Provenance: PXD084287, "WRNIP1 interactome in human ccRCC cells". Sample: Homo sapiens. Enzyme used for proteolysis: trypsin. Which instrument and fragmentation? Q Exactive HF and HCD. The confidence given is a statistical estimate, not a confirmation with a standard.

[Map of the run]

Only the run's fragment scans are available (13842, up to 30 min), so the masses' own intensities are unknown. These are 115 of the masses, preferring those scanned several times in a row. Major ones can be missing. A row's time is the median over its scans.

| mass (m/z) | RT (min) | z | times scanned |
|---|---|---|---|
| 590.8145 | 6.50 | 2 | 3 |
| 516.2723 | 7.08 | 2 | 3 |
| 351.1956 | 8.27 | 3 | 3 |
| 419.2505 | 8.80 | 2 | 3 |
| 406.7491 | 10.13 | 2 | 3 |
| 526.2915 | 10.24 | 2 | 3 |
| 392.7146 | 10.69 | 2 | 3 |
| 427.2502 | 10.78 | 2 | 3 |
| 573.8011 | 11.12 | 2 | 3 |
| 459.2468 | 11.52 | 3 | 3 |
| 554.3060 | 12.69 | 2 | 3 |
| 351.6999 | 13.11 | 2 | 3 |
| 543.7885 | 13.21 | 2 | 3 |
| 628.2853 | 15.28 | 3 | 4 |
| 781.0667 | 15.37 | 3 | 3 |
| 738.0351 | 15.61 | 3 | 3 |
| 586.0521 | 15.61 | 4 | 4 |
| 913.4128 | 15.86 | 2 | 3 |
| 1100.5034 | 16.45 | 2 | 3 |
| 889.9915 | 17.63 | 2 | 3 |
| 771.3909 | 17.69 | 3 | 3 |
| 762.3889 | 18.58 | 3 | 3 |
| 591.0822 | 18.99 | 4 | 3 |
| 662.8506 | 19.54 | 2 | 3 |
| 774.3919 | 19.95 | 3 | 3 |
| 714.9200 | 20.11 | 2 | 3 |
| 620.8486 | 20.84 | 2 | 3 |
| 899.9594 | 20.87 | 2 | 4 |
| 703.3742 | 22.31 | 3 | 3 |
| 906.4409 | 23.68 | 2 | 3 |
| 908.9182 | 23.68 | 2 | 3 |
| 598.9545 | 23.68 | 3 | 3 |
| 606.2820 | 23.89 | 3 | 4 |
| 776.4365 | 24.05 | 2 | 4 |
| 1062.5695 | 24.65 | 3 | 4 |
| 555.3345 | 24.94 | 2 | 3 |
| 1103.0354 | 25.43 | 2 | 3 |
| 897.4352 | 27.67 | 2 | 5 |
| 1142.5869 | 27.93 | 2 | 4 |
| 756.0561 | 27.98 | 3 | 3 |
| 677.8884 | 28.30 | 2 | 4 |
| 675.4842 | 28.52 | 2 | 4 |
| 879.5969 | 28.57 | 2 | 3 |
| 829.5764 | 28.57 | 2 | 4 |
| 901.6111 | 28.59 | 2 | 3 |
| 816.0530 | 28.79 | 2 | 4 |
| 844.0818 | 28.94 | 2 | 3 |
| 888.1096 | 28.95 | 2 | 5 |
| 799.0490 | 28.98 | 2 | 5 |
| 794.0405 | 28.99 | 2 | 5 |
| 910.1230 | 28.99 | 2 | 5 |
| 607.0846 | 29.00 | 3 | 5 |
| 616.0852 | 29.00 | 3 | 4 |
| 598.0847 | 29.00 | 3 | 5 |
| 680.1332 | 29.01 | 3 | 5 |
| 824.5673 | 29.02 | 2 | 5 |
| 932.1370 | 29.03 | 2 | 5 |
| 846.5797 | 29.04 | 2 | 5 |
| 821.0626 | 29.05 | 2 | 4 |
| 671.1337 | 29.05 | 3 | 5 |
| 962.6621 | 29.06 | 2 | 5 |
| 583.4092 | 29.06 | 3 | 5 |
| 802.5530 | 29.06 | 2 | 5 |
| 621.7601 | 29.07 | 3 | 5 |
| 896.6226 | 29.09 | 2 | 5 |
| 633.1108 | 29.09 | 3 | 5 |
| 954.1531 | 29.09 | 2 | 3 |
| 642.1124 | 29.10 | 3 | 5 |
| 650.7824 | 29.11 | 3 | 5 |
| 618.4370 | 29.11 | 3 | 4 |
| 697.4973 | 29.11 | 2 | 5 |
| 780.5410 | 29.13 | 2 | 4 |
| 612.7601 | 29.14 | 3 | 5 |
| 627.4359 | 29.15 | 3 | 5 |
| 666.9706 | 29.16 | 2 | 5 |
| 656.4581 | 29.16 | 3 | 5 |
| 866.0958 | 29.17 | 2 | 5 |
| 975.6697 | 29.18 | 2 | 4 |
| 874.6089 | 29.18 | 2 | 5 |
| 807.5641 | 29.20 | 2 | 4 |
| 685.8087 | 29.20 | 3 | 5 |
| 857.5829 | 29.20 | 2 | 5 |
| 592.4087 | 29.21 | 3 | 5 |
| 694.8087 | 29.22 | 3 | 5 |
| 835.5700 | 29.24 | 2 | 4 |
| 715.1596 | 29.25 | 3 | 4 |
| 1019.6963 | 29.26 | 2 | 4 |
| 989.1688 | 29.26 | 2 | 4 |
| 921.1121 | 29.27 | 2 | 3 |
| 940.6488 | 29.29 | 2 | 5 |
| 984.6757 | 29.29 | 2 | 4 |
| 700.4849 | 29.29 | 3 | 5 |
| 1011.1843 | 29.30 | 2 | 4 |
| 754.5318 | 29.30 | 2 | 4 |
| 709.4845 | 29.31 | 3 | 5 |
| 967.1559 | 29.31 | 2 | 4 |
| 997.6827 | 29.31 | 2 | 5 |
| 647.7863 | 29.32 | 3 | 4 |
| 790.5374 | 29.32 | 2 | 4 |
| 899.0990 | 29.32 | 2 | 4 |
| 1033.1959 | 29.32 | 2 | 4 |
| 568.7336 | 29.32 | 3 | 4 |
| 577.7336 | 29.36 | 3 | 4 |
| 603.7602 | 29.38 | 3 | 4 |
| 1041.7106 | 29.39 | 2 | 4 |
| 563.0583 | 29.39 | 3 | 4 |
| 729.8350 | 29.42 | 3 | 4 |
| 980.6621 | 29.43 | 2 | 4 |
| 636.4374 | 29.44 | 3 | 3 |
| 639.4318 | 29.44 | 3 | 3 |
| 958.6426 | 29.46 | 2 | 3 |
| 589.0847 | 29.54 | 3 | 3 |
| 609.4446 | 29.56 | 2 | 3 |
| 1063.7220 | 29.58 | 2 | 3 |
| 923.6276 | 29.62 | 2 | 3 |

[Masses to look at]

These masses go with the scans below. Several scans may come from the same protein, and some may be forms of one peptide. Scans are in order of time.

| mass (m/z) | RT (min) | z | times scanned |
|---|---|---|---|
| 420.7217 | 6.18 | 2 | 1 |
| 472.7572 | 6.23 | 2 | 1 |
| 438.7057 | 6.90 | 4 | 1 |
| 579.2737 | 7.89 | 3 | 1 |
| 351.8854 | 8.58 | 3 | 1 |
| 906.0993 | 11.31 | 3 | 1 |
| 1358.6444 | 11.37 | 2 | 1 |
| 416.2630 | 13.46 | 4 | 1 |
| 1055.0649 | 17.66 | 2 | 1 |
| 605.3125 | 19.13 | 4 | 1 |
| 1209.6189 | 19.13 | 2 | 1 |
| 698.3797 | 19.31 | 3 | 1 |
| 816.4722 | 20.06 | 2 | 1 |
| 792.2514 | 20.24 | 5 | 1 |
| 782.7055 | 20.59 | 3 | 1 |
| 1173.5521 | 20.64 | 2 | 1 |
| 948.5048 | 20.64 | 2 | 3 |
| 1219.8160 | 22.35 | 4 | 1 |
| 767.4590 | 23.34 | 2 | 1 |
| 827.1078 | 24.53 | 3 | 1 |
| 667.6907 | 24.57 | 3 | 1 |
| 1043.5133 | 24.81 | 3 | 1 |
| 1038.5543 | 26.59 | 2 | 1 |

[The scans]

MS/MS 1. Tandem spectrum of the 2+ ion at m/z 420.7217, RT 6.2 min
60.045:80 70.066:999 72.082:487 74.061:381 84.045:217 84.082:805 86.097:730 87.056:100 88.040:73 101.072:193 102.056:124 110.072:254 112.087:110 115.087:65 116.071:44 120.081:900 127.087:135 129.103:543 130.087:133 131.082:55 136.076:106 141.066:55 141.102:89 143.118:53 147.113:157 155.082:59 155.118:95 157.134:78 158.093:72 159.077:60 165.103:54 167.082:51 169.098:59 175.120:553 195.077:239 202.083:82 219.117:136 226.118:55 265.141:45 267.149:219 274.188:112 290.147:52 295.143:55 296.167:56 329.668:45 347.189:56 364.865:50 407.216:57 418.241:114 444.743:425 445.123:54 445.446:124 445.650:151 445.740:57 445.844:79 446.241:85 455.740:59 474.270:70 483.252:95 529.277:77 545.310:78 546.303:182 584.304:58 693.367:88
Ranking: unidentified

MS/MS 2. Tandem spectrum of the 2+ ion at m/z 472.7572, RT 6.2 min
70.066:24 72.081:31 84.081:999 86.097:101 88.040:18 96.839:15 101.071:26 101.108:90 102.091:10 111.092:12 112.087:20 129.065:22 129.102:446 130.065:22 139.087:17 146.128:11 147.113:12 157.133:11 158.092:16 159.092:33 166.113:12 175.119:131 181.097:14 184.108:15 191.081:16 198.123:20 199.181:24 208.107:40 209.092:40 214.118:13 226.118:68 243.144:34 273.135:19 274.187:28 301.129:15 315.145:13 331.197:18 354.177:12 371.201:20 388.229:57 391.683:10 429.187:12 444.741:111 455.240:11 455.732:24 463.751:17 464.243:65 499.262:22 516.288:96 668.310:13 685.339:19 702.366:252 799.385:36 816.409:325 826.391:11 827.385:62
Ranking:
1. KNWQNVR, near certain, 99%
Ion assignments:
  84.081 Imm-K-NH3
  816.409 y6
  702.366 y5
  175.119 y1
  516.288 y4
  101.108 a1
  226.118 b2-NH3
  464.243 precursor-NH3^2
  388.229 y3
  799.385 y6-NH3
  243.144 b2
  159.092 Imm-W
  72.081 Imm-V
  274.187 y2
  101.071 Imm-Q
  499.262 y4-NH3
  371.201 y3-NH3
  112.087 Imm-R-NH3
  685.339 y5-NH3
  463.751 precursor-H2O^2
  158.092 y1-NH3
  429.187 int(NWQ)

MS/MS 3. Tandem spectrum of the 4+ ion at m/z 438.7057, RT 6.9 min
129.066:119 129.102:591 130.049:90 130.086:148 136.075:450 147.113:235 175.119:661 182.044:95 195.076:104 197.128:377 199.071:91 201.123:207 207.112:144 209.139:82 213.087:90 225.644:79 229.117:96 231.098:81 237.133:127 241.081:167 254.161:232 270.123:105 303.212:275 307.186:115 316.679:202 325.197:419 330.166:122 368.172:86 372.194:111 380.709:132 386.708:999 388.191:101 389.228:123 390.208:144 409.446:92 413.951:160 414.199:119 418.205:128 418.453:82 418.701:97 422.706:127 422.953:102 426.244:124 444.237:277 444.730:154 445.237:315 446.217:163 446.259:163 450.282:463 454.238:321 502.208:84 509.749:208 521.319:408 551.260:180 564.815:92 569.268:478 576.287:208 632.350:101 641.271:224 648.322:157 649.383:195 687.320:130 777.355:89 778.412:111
Ranking:
1. RPAEDM(ox)EEEQAFKR, near certain, 99%
Ion assignments:
  175.119 y1
  569.268 b5
  450.282 y3
  325.197 b3
  521.319 y4
  454.238 b4
  303.212 y2
  254.161 b2
  641.271 y10-NH3^2
  509.749 y8-H2O^2
  316.679 y5-NH3^2
  649.383 y5
  551.260 b5-H2O
  380.709 y6-H2O^2
  422.706 precursor-CH4SO^4
  237.133 b2-NH3
  426.244 a4
  307.186 b3-H2O
  778.412 y6
  422.953 precursor-CH4SO^4 iso1
  632.350 y5-NH3
  225.644 y3^2

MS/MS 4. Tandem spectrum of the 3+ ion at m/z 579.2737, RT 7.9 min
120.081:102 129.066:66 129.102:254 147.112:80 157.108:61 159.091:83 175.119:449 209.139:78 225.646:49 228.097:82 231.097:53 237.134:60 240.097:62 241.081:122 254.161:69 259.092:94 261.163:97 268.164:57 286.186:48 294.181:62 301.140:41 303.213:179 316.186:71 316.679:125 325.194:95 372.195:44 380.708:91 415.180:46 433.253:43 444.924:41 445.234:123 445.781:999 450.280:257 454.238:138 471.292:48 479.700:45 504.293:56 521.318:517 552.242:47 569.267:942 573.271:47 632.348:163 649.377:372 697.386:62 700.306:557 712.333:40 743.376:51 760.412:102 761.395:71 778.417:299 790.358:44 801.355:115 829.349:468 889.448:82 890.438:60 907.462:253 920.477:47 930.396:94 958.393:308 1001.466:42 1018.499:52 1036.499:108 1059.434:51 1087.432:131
Compared with scan 3, this peptide measures about 15.99 Da lighter. Recurring here: that scan's b5, y1, y2, y3, y3^2, y4, y5 and y6.
Ranking:
1. RPAEDMEEEQAFKR, near certain, 99%
Ion assignments:
  569.267 b5
  700.306 b6
  521.318 y4
  829.349 b7
  175.119 y1
  649.377 y5
  958.393 b8
  778.417 y6
  450.280 y3
  907.462 y7
  303.213 y2
  632.348 y5-NH3
  454.238 b4
  1087.432 b9
  316.679 y5-NH3^2
  445.234 y7-H2O^2
  241.081 int(EE-H2O)
  801.355 a7
  1036.499 y8
  120.081 Imm-F
  760.412 y6-H2O
  261.163 y4^2
  325.194 b3
  930.396 a8
  259.092 int(EE)
  380.708 y6-H2O^2
  889.448 y7-H2O
  761.395 y6-NH3
  254.161 b2
  157.108 y1-H2O
  890.438 y7-NH3
  237.134 b2-NH3
  504.293 y4-NH3
  231.097 int(EE-CO)
  1018.499 y8-H2O
  1059.434 a9
  225.646 y3^2
  286.186 y2-NH3
  552.242 b5-NH3
  573.271 precursor-H2O^3
  415.180 b7^2
  479.700 b8^2
  790.358 y13^2
  433.253 y3-NH3

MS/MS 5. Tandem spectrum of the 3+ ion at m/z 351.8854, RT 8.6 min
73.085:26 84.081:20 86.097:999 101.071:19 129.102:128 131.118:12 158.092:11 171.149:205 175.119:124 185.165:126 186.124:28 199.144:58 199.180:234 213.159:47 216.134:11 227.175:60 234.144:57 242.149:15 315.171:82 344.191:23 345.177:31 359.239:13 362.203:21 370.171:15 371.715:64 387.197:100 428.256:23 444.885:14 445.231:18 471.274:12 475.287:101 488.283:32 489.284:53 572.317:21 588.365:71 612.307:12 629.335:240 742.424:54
Ranking:
1. VVLIGGKPDR, near certain, 99%
Ion assignments:
  86.097 Imm-L/I
  629.335 y6
  199.180 int(LI-CO)
  171.149 a2
  185.165 int(VL-CO)
  175.119 y1
  387.197 y3
  315.171 y6^2
  371.715 y7^2
  227.175 int(LI)
  199.144 b2
  742.424 y7
  213.159 int(VL)
  186.124 int(GK)
  428.256 y8^2
  572.317 y5
  84.081 Imm-K-NH3
  370.171 y3-NH3
  612.307 y6-NH3
  158.092 y1-NH3

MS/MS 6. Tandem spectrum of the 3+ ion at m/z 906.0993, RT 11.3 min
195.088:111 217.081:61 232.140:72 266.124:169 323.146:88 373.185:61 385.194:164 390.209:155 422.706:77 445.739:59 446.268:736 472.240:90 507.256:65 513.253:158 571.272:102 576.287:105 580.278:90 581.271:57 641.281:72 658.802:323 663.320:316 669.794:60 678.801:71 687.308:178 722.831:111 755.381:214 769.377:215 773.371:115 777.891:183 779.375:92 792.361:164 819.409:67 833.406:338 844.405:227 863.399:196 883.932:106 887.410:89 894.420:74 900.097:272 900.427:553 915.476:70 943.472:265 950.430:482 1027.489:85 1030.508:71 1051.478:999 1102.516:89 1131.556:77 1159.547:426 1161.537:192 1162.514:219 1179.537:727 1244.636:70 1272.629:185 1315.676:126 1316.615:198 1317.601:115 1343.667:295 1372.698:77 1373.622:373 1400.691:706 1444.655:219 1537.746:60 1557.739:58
Ranking:
1. NNRQPYAVSELAGHQTSAESWGTGR, near certain, 99%
Ion assignments:
  1051.478 y10
  1179.537 y11
  1400.691 b13
  900.427 precursor-NH3^3
  950.430 y9
  1159.547 b10
  1373.622 y13
  833.406 b15^2
  658.802 y12^2
  663.320 y6
  1343.667 b12
  900.097 precursor-H2O^3
  943.472 b8
  844.405 b7
  1444.655 y14
  1162.514 y11-NH3
  769.377 b14^2
  863.399 y8
  1161.537 y11-H2O
  1272.629 b11
  687.308 y13^2
  266.124 int(HQ)
  385.194 b3
  792.361 y7
  513.253 b4
  390.209 y4
  1315.676 a12
  773.371 b6
  722.831 y14^2
  195.088 int(GH)
  883.932 b16^2
  576.287 y5
  571.272 b10-H2O^2
  779.375 y15^2
  472.240 b8^2
  580.278 b10^2
  887.410 y17^2
  1102.516 y21^2
  323.146 int(GHQ)
  1027.489 b19^2
  1372.698 a13
  422.706 b7^2
  1131.556 a10
  232.140 y2
  678.801 y13-NH3^2
  1030.508 b9
  915.476 a8
  1244.636 a11
  217.081 int(SE)
  373.185 y4-NH3
  1537.746 b14
  1557.739 y15
  581.271 y11-H2O^2

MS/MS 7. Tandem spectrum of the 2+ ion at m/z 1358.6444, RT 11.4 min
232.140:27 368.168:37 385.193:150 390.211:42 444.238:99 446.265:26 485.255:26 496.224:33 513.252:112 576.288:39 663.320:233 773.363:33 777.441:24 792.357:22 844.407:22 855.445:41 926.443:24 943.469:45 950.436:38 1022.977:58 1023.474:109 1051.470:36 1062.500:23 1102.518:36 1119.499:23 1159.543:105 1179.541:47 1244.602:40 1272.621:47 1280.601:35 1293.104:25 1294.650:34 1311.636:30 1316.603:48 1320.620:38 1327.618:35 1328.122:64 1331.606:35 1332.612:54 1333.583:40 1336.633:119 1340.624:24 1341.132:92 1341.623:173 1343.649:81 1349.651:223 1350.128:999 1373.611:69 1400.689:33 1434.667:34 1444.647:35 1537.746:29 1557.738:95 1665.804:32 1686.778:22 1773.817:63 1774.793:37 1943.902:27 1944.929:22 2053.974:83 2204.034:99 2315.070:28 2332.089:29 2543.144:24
Same neutral mass as scan 6, in a different charge state and at about the same time. Recurring here: that scan's y7, y9, y10, y11, y13, y14, y15 and y21^2.
Ranking:
1. NNRQPYAVSELAGHQTSAESWGTGR, near certain, 99%
Ion assignments:
  1350.128 precursor-NH3^2
  663.320 y6
  1349.651 precursor-H2O^2
  385.193 b3
  513.252 b4
  1159.543 b10
  2204.034 y21
  1557.738 y15
  2053.974 b19
  1343.649 b12
  1373.611 y13
  1773.817 y17
  1316.603 y12
  1179.541 y11
  1272.621 b11
  943.469 b8
  390.211 y4
  1244.602 y23^2
  576.288 y5
  950.436 y9
  368.168 b3-NH3
  1051.470 y10
  1102.518 y21^2
  1444.647 y14
  1400.689 b13
  496.224 b4-NH3
  773.363 b6
  1665.804 b15
  2332.089 y22
  1537.746 b14
  2315.070 y22-NH3
  232.140 y2
  1943.902 y19
  485.255 a4
  1293.104 y24-NH3^2
  926.443 b8-NH3
  1062.500 b20-NH3^2
  792.357 y7
  1686.778 y16
  844.407 b7

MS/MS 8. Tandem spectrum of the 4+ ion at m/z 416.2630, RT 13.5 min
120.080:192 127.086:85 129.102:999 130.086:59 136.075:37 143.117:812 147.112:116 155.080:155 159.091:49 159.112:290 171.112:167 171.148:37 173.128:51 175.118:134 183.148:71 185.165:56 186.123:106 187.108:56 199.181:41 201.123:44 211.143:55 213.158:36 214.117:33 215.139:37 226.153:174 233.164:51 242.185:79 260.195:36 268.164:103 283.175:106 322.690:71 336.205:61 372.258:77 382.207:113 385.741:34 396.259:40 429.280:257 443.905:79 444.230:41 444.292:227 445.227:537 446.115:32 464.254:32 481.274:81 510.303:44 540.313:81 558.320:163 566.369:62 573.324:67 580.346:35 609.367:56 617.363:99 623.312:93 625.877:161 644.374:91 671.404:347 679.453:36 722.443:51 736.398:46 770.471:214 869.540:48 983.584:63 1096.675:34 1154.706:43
Ranking:
1. GLLKPGLNVVLEGPKK, near certain, 99%
Ion assignments:
  129.102 y1-H2O
  143.117 a2
  671.404 y6
  429.280 y4
  770.471 y7
  171.112 b2
  558.320 y5
  625.877 y12^2
  147.112 y1
  382.207 int(PGLN)
  283.175 int(KPG)
  268.164 int(PGL)
  617.363 y12-NH3^2
  481.274 int(PGLNV)
  540.313 y5-H2O
  372.258 y3
  983.584 y9
  566.369 b6
  336.205 y6^2
  130.086 y1-NH3
  869.540 y8
  396.259 int(LKPG)
  679.453 b7
  580.346 int(PGLNVV)
  385.741 y7^2
  1096.675 y10

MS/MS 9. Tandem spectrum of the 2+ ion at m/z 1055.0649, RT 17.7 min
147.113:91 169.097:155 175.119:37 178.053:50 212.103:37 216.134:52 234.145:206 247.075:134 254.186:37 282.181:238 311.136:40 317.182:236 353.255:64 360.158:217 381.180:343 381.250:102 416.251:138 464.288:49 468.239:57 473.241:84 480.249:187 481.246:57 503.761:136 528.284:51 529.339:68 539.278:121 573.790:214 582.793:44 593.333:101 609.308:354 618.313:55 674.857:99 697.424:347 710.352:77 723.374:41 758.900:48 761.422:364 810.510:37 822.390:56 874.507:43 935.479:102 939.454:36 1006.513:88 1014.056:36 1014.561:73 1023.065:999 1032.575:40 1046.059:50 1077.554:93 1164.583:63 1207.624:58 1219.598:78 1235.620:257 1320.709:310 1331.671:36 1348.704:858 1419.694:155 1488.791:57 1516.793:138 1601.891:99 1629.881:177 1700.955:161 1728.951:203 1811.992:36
Ranking:
1. RYAIC(cam)SALAASALPALVM(ox)SK, near certain, 99%
Ion assignments:
  1023.065 precursor-CH4SO^2
  1348.704 b13
  761.422 y7
  609.308 b12-H2O^2
  697.424 y7-CH4SO
  381.180 y3
  1320.709 a13
  1235.620 b12
  282.181 int(ALP)
  317.182 y3-CH4SO
  573.790 b11-H2O^2
  234.145 y2
  1728.951 b17
  480.249 y4
  1629.881 b16
  1700.955 a17
  169.097 int(PA)
  1516.793 b15
  416.251 y4-CH4SO
  539.278 b10^2
  935.479 b8
  381.250 int(PALV)
  593.333 y5
  1601.891 a16
  674.857 b13^2
  1077.554 b10
  147.113 y1
  1006.513 b9
  1014.561 y10-H2O
  1164.583 b11
  1207.624 a12
  1488.791 a15
  822.390 b7
  618.313 b12^2
  216.134 y2-H2O
  528.284 int(PALVM(ox))
  1046.059 precursor-H2O^2
  758.900 b15^2
  582.793 b11^2
  874.507 y8
  1032.575 y10
  810.510 y8-CH4SO
  1331.671 b13-NH3
  1811.992 b18-CH4SO

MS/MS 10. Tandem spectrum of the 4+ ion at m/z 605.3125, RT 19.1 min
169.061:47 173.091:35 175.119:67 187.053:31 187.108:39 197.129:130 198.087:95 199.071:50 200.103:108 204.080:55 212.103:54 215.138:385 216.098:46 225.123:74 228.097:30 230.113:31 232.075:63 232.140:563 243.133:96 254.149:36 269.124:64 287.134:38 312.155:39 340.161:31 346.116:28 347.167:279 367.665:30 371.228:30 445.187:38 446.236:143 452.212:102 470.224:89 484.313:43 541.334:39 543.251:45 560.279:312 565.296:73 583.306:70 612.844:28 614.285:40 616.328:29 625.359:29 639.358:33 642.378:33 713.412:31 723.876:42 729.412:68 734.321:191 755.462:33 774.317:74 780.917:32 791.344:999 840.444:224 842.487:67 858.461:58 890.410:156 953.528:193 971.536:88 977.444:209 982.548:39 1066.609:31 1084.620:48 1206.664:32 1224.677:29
Ranking:
1. ELSGTIKEILGTAQSVGC(pam)NVDGR, very likely, 90%
Ion assignments:
  791.344 y7
  232.140 y2
  215.138 a2
  560.279 y5
  347.167 y3
  840.444 b8-H2O
  977.444 y9
  953.528 b9-H2O
  734.321 y6
  890.410 y8
  446.236 y4
  200.103 int(AQ)
  243.133 b2
  198.087 int(QS-H2O)
  470.224 b5-H2O
  971.536 b9
  225.123 b2-H2O
  774.317 y7-NH3
  583.306 b6-H2O
  729.412 b7
  175.119 y1
  269.124 int(AQS-H2O)
  232.075 int(GC(pam))
  858.461 b8
  204.080 int(GC(pam)-CO)
  212.103 int(GTA-H2O)
  1084.620 b10
  216.098 int(QS)
  543.251 y5-NH3
  484.313 int(IKEI)
  312.155 b3-H2O
  187.108 int(SV)
  287.134 int(AQS)
  445.187 int(VGC(pam)N)
  173.091 int(TA)
  230.113 int(GTA)
  1066.609 b10-H2O
  367.665 y6^2
  371.228 int(IKE)
  1224.677 b12-H2O
  346.116 int(GC(pam)N)
  612.844 b12-H2O^2

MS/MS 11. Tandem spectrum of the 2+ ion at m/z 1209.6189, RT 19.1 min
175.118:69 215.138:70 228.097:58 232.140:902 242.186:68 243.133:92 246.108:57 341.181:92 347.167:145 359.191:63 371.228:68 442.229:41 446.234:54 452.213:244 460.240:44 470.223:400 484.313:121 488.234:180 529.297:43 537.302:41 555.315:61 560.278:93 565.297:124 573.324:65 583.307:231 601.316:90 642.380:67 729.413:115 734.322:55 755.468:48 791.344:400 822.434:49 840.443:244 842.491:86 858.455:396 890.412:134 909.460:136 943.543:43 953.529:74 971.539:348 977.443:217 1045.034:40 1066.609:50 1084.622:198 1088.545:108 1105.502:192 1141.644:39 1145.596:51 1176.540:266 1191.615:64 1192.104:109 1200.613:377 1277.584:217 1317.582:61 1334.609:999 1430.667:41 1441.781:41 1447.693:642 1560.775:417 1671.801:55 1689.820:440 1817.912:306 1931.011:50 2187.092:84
Same neutral mass as scan 10, at another charge and at about the same time. Shared peaks include scan 10's y2, y3, y4, y5, y6, y7, y8 and y9.
Ranking:
1. ELSGTIKEILGTAQSVGC(pam)NVDGR, very likely, 90%
Ion assignments:
  1334.609 y13
  232.140 y2
  1447.693 y14
  1689.820 y16
  1560.775 y15
  791.344 y7
  470.223 b5-H2O
  858.455 b8
  1200.613 precursor-H2O^2
  971.539 b9
  1817.912 y17
  1176.540 y11
  840.443 b8-H2O
  583.307 b6-H2O
  977.443 y9
  1277.584 y12
  1084.622 b10
  1105.502 y10
  488.234 b5
  347.167 y3
  909.460 y17^2
  890.412 y8
  484.313 int(IKEI)
  729.413 b7
  1088.545 y21^2
  560.278 y5
  243.133 b2
  601.316 b6
  2187.092 b21
  953.529 b9-H2O
  215.138 a2
  175.118 y1
  242.186 int(IK)
  371.228 int(IKE)
  573.324 a6
  359.191 int(LSGT)
  1317.582 y13-NH3
  228.097 int(SGT-H2O)
  246.108 int(SGT)
  1671.801 y16-H2O
  734.322 y6
  446.234 y4
  1066.609 b10-H2O
  1931.011 y18
  460.240 a5
  943.543 a9
  1430.667 y14-NH3
  1441.781 b14
  1045.034 y20^2
  1141.644 b11

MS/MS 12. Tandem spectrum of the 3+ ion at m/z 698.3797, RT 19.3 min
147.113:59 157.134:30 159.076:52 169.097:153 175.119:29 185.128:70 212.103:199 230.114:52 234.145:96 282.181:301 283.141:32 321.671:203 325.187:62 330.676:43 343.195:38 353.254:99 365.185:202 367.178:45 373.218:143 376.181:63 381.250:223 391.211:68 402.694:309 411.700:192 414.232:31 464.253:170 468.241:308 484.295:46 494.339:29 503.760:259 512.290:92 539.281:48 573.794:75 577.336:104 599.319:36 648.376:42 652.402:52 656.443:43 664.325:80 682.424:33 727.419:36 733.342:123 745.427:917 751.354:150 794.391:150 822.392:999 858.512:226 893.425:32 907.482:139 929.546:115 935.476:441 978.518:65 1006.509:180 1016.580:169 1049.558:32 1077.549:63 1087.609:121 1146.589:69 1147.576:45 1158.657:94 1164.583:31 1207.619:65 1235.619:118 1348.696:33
Against scan 9, this peptide measures about 16.00 Da lighter. Shared peaks include scan 9's b9, b10, b10^2, b11, b12, b13, y1 and y2. Shifted by that mass: that scan's y3 to 365.185, y4 to 464.253, y5 to 577.336, y7 to 745.427, y8 to 858.512.
Ranking:
1. RYAIC(cam)SALAASALPALVMSK, near certain, 99%
Ion assignments:
  822.392 b7
  745.427 y7
  935.476 b8
  402.694 b7-H2O^2
  468.241 b8^2
  282.181 int(ALP)
  503.760 b9^2
  858.512 y8
  381.250 int(PALV)
  365.185 y3
  212.103 int(AAS-H2O)
  411.700 b7^2
  1006.509 b9
  464.253 y4
  1016.580 y10
  169.097 int(PA)
  751.354 b6
  373.218 y7^2
  907.482 a8
  733.342 b6-H2O
  1087.609 y11
  1235.619 b12
  929.546 y9
  577.336 y5
  234.145 y2
  1158.657 y12
  512.290 int(PALVM)
  664.325 b5
  573.794 b11-H2O^2
  185.128 int(AI)
  391.211 b3
  978.518 a9
  1207.619 a12
  1077.549 b10
  376.181 b6^2
  147.113 y1
  159.076 int(SA)
  230.114 int(AAS)
  539.281 b10^2
  367.178 b6-H2O^2
  648.376 y6
  343.195 int(SALA)
  727.419 y7-H2O
  599.319 int(PALVMS)
  1348.696 b13
  1049.558 a10
  1164.583 b11
  157.134 int(AI-CO)

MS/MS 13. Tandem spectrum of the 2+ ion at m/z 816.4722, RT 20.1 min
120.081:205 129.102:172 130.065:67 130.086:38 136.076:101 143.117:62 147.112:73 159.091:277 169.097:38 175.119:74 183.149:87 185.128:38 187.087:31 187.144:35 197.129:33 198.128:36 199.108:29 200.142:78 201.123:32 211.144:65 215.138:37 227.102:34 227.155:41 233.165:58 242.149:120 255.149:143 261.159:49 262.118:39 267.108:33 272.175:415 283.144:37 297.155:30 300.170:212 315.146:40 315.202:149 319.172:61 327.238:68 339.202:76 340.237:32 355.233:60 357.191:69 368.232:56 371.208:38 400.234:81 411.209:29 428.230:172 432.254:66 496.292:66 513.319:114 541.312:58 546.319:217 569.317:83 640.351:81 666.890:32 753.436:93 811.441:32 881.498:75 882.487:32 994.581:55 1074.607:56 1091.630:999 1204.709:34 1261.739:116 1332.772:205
Ranking:
1. WLAGLPLQLAHLGSR, near certain, 99%
Ion assignments:
  1091.630 y10
  272.175 a2
  159.091 Imm-W
  546.319 y10^2
  300.170 b2
  1332.772 y13
  428.230 b4
  242.149 int(LQ)
  1261.739 y12
  513.319 a5
  753.436 y7
  183.149 int(LP-CO)
  569.317 y5
  640.351 y6
  400.234 a4
  339.202 int(PLQ)
  881.498 y8
  175.119 y1
  432.254 y4
  211.144 int(LP)
  319.172 y3
  355.233 int(LQL)
  541.312 b5
  1074.607 y10-NH3
  994.581 y9
  371.208 b3
  185.128 int(LA)
  1204.709 y11
  666.890 y13^2

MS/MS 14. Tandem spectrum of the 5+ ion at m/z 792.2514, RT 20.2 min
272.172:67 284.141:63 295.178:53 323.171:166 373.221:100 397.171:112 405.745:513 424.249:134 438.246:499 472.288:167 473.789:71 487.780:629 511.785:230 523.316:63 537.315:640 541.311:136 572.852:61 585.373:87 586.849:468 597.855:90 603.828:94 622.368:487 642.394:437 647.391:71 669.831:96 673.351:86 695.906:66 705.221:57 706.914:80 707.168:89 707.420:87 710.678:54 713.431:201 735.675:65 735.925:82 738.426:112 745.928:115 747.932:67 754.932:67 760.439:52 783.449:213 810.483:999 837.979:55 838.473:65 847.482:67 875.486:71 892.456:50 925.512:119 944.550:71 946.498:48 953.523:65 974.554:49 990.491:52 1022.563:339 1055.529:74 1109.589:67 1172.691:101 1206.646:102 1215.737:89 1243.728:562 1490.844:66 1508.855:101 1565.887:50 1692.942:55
Ranking: no reliable match

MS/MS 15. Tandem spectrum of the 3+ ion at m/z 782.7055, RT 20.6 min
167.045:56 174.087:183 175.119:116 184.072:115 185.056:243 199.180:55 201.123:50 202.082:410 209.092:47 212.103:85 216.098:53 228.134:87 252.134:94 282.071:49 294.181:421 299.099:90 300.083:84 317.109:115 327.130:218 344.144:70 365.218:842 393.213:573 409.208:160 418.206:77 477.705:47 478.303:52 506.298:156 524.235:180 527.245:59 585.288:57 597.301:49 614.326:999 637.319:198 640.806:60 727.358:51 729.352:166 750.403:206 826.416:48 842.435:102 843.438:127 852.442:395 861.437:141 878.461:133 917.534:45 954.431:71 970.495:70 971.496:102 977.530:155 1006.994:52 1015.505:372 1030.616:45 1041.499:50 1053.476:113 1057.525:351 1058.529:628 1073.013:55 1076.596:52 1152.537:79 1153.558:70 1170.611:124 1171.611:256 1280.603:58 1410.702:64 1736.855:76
Ranking:
1. NSDPNDPNREMVVQLLDDFK, near certain, 99%
Ion assignments:
  294.181 y2
  202.082 b2
  852.442 y14^2
  1015.505 y17^2
  185.056 b2-NH3
  327.130 int(DPN)
  750.403 y6
  637.319 y5
  174.087 a2
  524.235 y4
  409.208 y3
  977.530 y8
  861.437 y7-NH3
  878.461 y7
  843.438 y14-H2O^2
  317.109 b3
  184.072 b2-H2O
  299.099 b3-H2O
  300.083 b3-NH3
  344.144 int(LDD)
  1073.013 y18^2
  1006.994 y17-NH3^2
  1076.596 y9
  727.358 int(PNREMV)

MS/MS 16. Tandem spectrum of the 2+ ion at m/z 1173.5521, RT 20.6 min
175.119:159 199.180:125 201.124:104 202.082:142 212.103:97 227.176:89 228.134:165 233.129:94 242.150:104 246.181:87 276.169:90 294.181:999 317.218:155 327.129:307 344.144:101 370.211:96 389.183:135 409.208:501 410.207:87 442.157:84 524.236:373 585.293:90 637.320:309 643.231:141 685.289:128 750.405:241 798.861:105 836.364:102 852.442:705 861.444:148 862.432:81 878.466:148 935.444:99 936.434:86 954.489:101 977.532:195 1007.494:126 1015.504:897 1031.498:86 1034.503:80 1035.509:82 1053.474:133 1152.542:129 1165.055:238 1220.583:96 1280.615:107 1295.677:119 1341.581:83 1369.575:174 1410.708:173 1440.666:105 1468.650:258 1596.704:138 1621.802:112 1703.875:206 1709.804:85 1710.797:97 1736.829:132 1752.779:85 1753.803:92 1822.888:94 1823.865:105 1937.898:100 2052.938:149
Same neutral mass as scan 15, in a different charge state and at about the same time. The peaks in common include that scan's y3, y4, y5, y6, y7, y8, y14^2 and y17^2.
Ranking:
1. NSDPNDPNREMVVQLLDDFK, near certain, 99%
Ion assignments:
  294.181 y2
  1015.504 y17^2
  852.442 y14^2
  409.208 y3
  524.236 y4
  637.320 y5
  327.129 int(DPN)
  1468.650 b13
  750.405 y6
  1165.055 precursor-NH3^2
  1703.875 y14
  977.532 y8
  1369.575 b12
  228.134 int(VQ)
  2052.938 b18
  878.466 y7
  861.444 y7-NH3
  202.082 b2
  643.231 b6
  1596.704 b14
  685.289 b12^2
  199.180 int(LL-CO)
  798.861 b14^2
  242.150 int(QL)
  344.144 int(LDD)
  1937.898 b17
  1710.797 b15 iso1
  212.103 int(PN)
  1822.888 b16
  276.169 y2-H2O
  227.176 int(LL)
  1709.804 b15
  442.157 int(DPND)
  1341.581 a12

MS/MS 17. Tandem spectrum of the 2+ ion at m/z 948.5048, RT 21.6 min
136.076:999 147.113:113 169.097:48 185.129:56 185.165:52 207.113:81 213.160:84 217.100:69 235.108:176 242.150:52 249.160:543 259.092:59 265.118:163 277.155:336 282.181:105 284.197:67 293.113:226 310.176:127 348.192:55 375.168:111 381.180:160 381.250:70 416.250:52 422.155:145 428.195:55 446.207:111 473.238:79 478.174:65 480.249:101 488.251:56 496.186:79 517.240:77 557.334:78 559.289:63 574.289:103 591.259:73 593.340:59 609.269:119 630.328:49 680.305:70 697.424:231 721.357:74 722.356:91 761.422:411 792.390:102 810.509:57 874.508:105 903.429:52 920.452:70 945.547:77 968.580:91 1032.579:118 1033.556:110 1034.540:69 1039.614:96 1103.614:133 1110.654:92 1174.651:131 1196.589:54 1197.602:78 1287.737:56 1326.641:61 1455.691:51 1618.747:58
Compared with scan 9, the neutral mass is about 213.12 Da lighter. Shared peaks include that scan's y1, y3, y4, y5, y7, y8 and y10. Shifted by that mass: scan 9's b7 to 609.269 (b6 here), b8 to 722.356 (b7 here).
Ranking:
1. YAICSALAASALPALVM(ox)SK, near certain, 99%
Ion assignments:
  136.076 Imm-Y
  761.422 y7
  697.424 y7-CH4SO
  235.108 b2
  381.180 y3
  1103.614 y11
  1174.651 y12
  609.269 b6
  1032.579 y10
  147.113 y1
  375.168 int(AICS)
  282.181 int(ALP)
  874.508 y8
  480.249 y4
  1039.614 y11-CH4SO
  1110.654 y12-CH4SO
  722.356 b7
  968.580 y10-CH4SO
  213.160 int(LV)
  207.113 a2
  945.547 y9
  591.259 b6-H2O
  381.250 int(PALV)
  217.100 b2-H2O
  284.197 int(ALV)
  593.340 y5
  810.509 y8-CH4SO
  1287.737 y13
  185.129 int(AI)
  348.192 b3
  185.165 int(LV-CO)
  416.250 y4-CH4SO
  169.097 int(PA)

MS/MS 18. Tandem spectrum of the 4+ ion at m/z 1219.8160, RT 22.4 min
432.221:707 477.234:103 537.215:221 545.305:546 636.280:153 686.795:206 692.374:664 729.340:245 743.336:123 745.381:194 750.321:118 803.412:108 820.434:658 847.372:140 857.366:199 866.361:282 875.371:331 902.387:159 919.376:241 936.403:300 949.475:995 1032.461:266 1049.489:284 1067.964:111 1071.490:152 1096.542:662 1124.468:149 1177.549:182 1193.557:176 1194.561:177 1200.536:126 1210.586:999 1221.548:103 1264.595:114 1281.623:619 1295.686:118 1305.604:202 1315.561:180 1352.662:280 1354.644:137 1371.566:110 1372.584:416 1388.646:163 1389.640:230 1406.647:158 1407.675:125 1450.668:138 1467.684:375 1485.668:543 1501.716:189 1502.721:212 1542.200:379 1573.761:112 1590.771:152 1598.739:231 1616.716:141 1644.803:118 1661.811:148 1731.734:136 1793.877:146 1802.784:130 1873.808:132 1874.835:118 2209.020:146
Ranking: no peptide assigned

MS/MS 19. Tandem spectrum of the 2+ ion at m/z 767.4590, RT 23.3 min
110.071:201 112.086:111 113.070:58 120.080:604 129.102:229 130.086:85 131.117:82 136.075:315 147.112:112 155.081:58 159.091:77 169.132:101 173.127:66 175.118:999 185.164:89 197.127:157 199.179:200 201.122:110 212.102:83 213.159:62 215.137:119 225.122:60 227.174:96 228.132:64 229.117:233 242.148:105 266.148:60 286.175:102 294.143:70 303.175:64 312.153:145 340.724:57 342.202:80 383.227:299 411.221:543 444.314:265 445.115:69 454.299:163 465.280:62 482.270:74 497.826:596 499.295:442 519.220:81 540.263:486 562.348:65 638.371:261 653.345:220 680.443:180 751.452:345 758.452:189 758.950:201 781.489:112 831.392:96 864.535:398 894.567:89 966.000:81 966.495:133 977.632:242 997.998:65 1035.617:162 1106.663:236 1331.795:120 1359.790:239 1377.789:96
Ranking:
1. (pyro)-QSLVELLIRPVQR, near certain, 99%
Ion assignments:
  175.118 y1
  497.826 y8^2
  411.221 b4
  540.263 b5
  499.295 y4
  864.535 y7-NH3
  751.452 y6-NH3
  383.227 a4
  638.371 y5-NH3
  1359.790 b12
  1106.663 y9-NH3
  229.117 int(VE)
  653.345 b6
  758.950 precursor-H2O^2 iso1
  199.179 int(LL-CO)
  758.452 precursor-H2O^2
  1035.617 b9
  197.127 int(PV)
  312.153 b3
  1331.795 a12
  112.086 Imm-R-NH3
  201.122 int(SL)
  169.132 int(PV-CO)
  227.174 int(LL)
  185.164 int(LV-CO)
  342.202 int(LVE)
  482.270 y4-NH3
  294.143 b3-H2O
  173.127 int(SL-CO)
  562.348 y9^2
  228.132 int(VQ)
  303.175 y2
  213.159 int(LV)

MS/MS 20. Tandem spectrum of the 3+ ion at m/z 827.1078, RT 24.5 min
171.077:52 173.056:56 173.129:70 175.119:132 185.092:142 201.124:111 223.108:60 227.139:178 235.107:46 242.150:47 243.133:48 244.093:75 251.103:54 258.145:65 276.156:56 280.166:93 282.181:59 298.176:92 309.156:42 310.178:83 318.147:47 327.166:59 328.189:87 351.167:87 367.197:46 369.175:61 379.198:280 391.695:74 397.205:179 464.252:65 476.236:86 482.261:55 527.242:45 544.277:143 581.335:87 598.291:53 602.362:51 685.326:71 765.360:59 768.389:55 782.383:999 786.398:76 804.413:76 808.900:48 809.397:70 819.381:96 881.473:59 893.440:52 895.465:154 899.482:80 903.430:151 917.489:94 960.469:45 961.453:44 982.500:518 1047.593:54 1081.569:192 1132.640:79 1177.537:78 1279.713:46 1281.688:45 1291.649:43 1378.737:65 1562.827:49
Ranking:
1. LSSTSSLAGIPSPSLVSLPSFFER, near certain, 99%
Ion assignments:
  782.383 y6
  982.500 y8
  1081.569 y9
  895.465 y7
  185.092 int(PS)
  175.119 y1
  201.124 b2
  917.489 b10
  280.166 int(IPS-H2O)
  298.176 int(IPS)
  476.236 b5
  899.482 b10-H2O
  786.398 b9-H2O
  804.413 b9
  391.695 y6^2
  685.326 y5
  173.129 a2
  1378.737 y12
  369.175 int(PSPS)
  765.360 y6-NH3
  482.261 int(PSPSL)
  598.291 y4
  1562.827 y14
  242.150 int(LAG)
  235.107 int(SF)
  1281.688 y11

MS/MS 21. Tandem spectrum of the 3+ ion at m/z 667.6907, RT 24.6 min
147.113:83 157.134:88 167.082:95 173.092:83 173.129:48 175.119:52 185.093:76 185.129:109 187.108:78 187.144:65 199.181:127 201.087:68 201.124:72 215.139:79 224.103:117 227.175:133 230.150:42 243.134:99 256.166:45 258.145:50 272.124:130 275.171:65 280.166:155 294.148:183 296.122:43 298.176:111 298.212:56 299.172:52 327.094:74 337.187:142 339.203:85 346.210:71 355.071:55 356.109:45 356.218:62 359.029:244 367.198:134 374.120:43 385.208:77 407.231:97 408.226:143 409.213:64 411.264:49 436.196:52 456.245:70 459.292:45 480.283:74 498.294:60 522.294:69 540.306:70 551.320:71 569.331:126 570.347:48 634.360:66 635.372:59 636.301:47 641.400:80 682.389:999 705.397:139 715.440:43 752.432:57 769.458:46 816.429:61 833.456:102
Ranking:
1. EAALLALEEDIQANLIM(ox)K, near certain, 99%
Ion assignments:
  294.148 y2
  705.397 y6
  367.198 b4-H2O
  272.124 b3
  569.331 b6
  833.456 y7
  407.231 y3
  147.113 y1
  173.092 a2
  641.400 y6-CH4SO
  385.208 b4
  480.283 b5-H2O
  551.320 b6-H2O
  201.087 b2
  634.360 y5
  816.429 y7-NH3
  498.294 b5
  298.212 int(ALL)
  299.172 int(ANL)
  769.458 y7-CH4SO
  256.166 int(AAL)
  356.109 int(EED-H2O)
  374.120 int(EED)
  230.150 y2-CH4SO

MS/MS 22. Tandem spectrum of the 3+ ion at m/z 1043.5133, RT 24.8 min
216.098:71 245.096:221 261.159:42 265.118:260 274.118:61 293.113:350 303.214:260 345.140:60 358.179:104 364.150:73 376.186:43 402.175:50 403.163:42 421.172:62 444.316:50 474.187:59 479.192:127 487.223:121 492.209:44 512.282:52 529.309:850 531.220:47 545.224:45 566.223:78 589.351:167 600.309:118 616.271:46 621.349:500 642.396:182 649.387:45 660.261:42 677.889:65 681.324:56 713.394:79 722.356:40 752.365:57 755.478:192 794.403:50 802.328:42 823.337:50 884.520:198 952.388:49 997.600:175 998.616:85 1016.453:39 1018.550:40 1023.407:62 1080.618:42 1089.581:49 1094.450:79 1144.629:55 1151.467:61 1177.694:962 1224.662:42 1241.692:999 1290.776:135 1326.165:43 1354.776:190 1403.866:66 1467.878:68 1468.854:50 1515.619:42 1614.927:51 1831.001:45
Ranking:
1. YEWSQEEAAGFTDFLLPM(ox)LELIPEKR, near certain, 99%
Ion assignments:
  1241.692 y10
  1177.694 y10-CH4SO
  529.309 y4
  621.349 y10^2
  293.113 b2
  265.118 a2
  303.214 y2
  245.096 int(PM(ox))
  884.520 y7
  755.478 y6
  1354.776 y11
  642.396 y5
  997.600 y8
  589.351 y10-CH4SO^2
  1290.776 y11-CH4SO
  479.192 b3
  487.223 int(PM(ox)LE)
  600.309 int(PM(ox)LEL)
  358.179 int(LPM(ox))
  1094.450 b9
  713.394 int(PM(ox)LELI)
  566.223 b4
  364.150 int(FTD)
  216.098 int(SQ)
  1403.866 y12-CH4SO
  677.889 y11^2
  421.172 int(GFTD)
  1023.407 b8
  274.118 int(WS)
  1151.467 b10
  345.140 int(SQE)
  1144.629 y9
  512.282 y4-NH3
  1614.927 y13
  402.175 int(WSQ)
  531.220 int(EWSQ)
  1831.001 y15
  376.186 int(DFL)
  261.159 int(FL)
  403.163 int(EWS)
  1224.662 y10-NH3

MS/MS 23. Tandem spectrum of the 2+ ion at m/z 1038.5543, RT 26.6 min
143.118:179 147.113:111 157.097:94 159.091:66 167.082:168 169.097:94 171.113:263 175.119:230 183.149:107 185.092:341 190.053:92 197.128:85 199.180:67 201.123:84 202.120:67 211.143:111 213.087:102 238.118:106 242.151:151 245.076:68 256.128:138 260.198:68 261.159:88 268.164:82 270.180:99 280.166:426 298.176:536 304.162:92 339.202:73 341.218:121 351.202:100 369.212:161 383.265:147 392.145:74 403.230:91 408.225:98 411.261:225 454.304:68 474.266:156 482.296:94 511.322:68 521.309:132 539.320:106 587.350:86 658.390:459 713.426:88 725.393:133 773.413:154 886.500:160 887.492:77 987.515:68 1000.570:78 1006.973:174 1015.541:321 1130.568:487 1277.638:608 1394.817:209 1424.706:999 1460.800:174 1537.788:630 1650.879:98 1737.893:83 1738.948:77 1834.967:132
Ranking:
1. AVAPSIIFFDELDALAVER, near certain, 99%
Ion assignments:
  1424.706 y12
  1537.788 y13
  1277.638 y11
  298.176 int(PSI)
  1130.568 y10
  658.390 y6
  280.166 int(PSI-H2O)
  185.092 int(PS)
  1015.541 y9
  171.113 b2
  175.119 y1
  411.261 int(PSII)
  143.118 a2
  167.082 int(PS-H2O)
  369.212 int(APSI)
  886.500 y8
  474.266 y4
  773.413 y7
  242.151 b3
  256.128 int(APS)
  1834.967 y16
  521.309 b6-H2O
  539.320 b6
  238.118 int(APS-H2O)
  1650.879 y14
  408.225 b5-H2O
  157.097 int(PS-CO)
  169.097 int(AP)
  304.162 y2
  403.230 y3
  261.159 int(IF)
  587.350 y5
  201.123 int(SI)
  1737.893 y15
  268.164 int(VAP)
  392.145 int(FDE)
  339.202 b4
  511.322 a6
  245.076 int(DE)

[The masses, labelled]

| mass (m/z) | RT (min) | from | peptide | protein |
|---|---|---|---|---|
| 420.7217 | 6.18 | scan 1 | not assigned | - |
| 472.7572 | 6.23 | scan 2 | KNWQNVR | RPL10A |
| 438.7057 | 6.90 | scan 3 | RPAEDM(ox)EEEQAFKR | HNRNPK |
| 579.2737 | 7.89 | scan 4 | RPAEDMEEEQAFKR | HNRNPK |
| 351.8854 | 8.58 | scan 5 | VVLIGGKPDR | HNRNPK |
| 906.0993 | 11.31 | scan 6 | NNRQPYAVSELAGHQTSAESWGTGR | RPL4 |
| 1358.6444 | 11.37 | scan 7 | NNRQPYAVSELAGHQTSAESWGTGR | RPL4 |
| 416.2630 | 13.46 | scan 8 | GLLKPGLNVVLEGPKK | EBNA1BP2 |
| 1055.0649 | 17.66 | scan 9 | RYAIC(cam)SALAASALPALVM(ox)SK | RPL4 |
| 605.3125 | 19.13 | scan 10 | ELSGTIKEILGTAQSVGC(pam)NVDGR | RPL12 |
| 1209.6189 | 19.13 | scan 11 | ELSGTIKEILGTAQSVGC(pam)NVDGR | RPL12 |
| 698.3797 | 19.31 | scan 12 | RYAIC(cam)SALAASALPALVMSK | RPL4 |
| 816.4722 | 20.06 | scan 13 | WLAGLPLQLAHLGSR | TEX10 |
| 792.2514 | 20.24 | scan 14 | not assigned | - |
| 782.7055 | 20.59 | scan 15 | NSDPNDPNREMVVQLLDDFK | SRPK1 |
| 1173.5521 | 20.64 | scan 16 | NSDPNDPNREMVVQLLDDFK | SRPK1 |
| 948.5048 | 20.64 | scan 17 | YAICSALAASALPALVM(ox)SK | RPL4 |
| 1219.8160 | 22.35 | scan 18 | not assigned | - |
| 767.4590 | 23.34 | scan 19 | (pyro)-QSLVELLIRPVQR | ECT2 |
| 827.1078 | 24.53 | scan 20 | LSSTSSLAGIPSPSLVSLPSFFER | ECT2 |
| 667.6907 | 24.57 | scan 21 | EAALLALEEDIQANLIM(ox)K | AFG2A |
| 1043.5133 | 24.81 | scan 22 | YEWSQEEAAGFTDFLLPM(ox)LELIPEKR | SRPK1 |
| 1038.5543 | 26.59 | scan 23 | AVAPSIIFFDELDALAVER | AFG2A |

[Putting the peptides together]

- Scans 3, 4 and 5: 2 peptides of Heterogeneous nuclear ribonucleoprotein K (HNRNPK, P61978). These scans cover residues 22-35 and 192-201 of its 463 residues.
- Scans 6, 7, 9, 12 and 17: 3 peptides of Large ribosomal subunit protein uL4 (RPL4, P36578). These scans cover residues 47-71 and 121-140 of its 427 residues.
- Scans 15, 16 and 22: 2 peptides of SRSF protein kinase 1 (SRPK1, Q96SB4). These scans cover residues 133-152 and 616-641 of its 655 residues.
- Scans 19 and 20: 2 peptides of Protein ECT2 (ECT2, Q9H8V3). These scans cover residues 587-599 and 878-901 of its 914 residues.
- Scans 21 and 23: 2 peptides of ATPase family gene 2 protein homolog A (AFG2A, Q8NB90). These scans cover residues 718-736 and 842-859 of its 893 residues.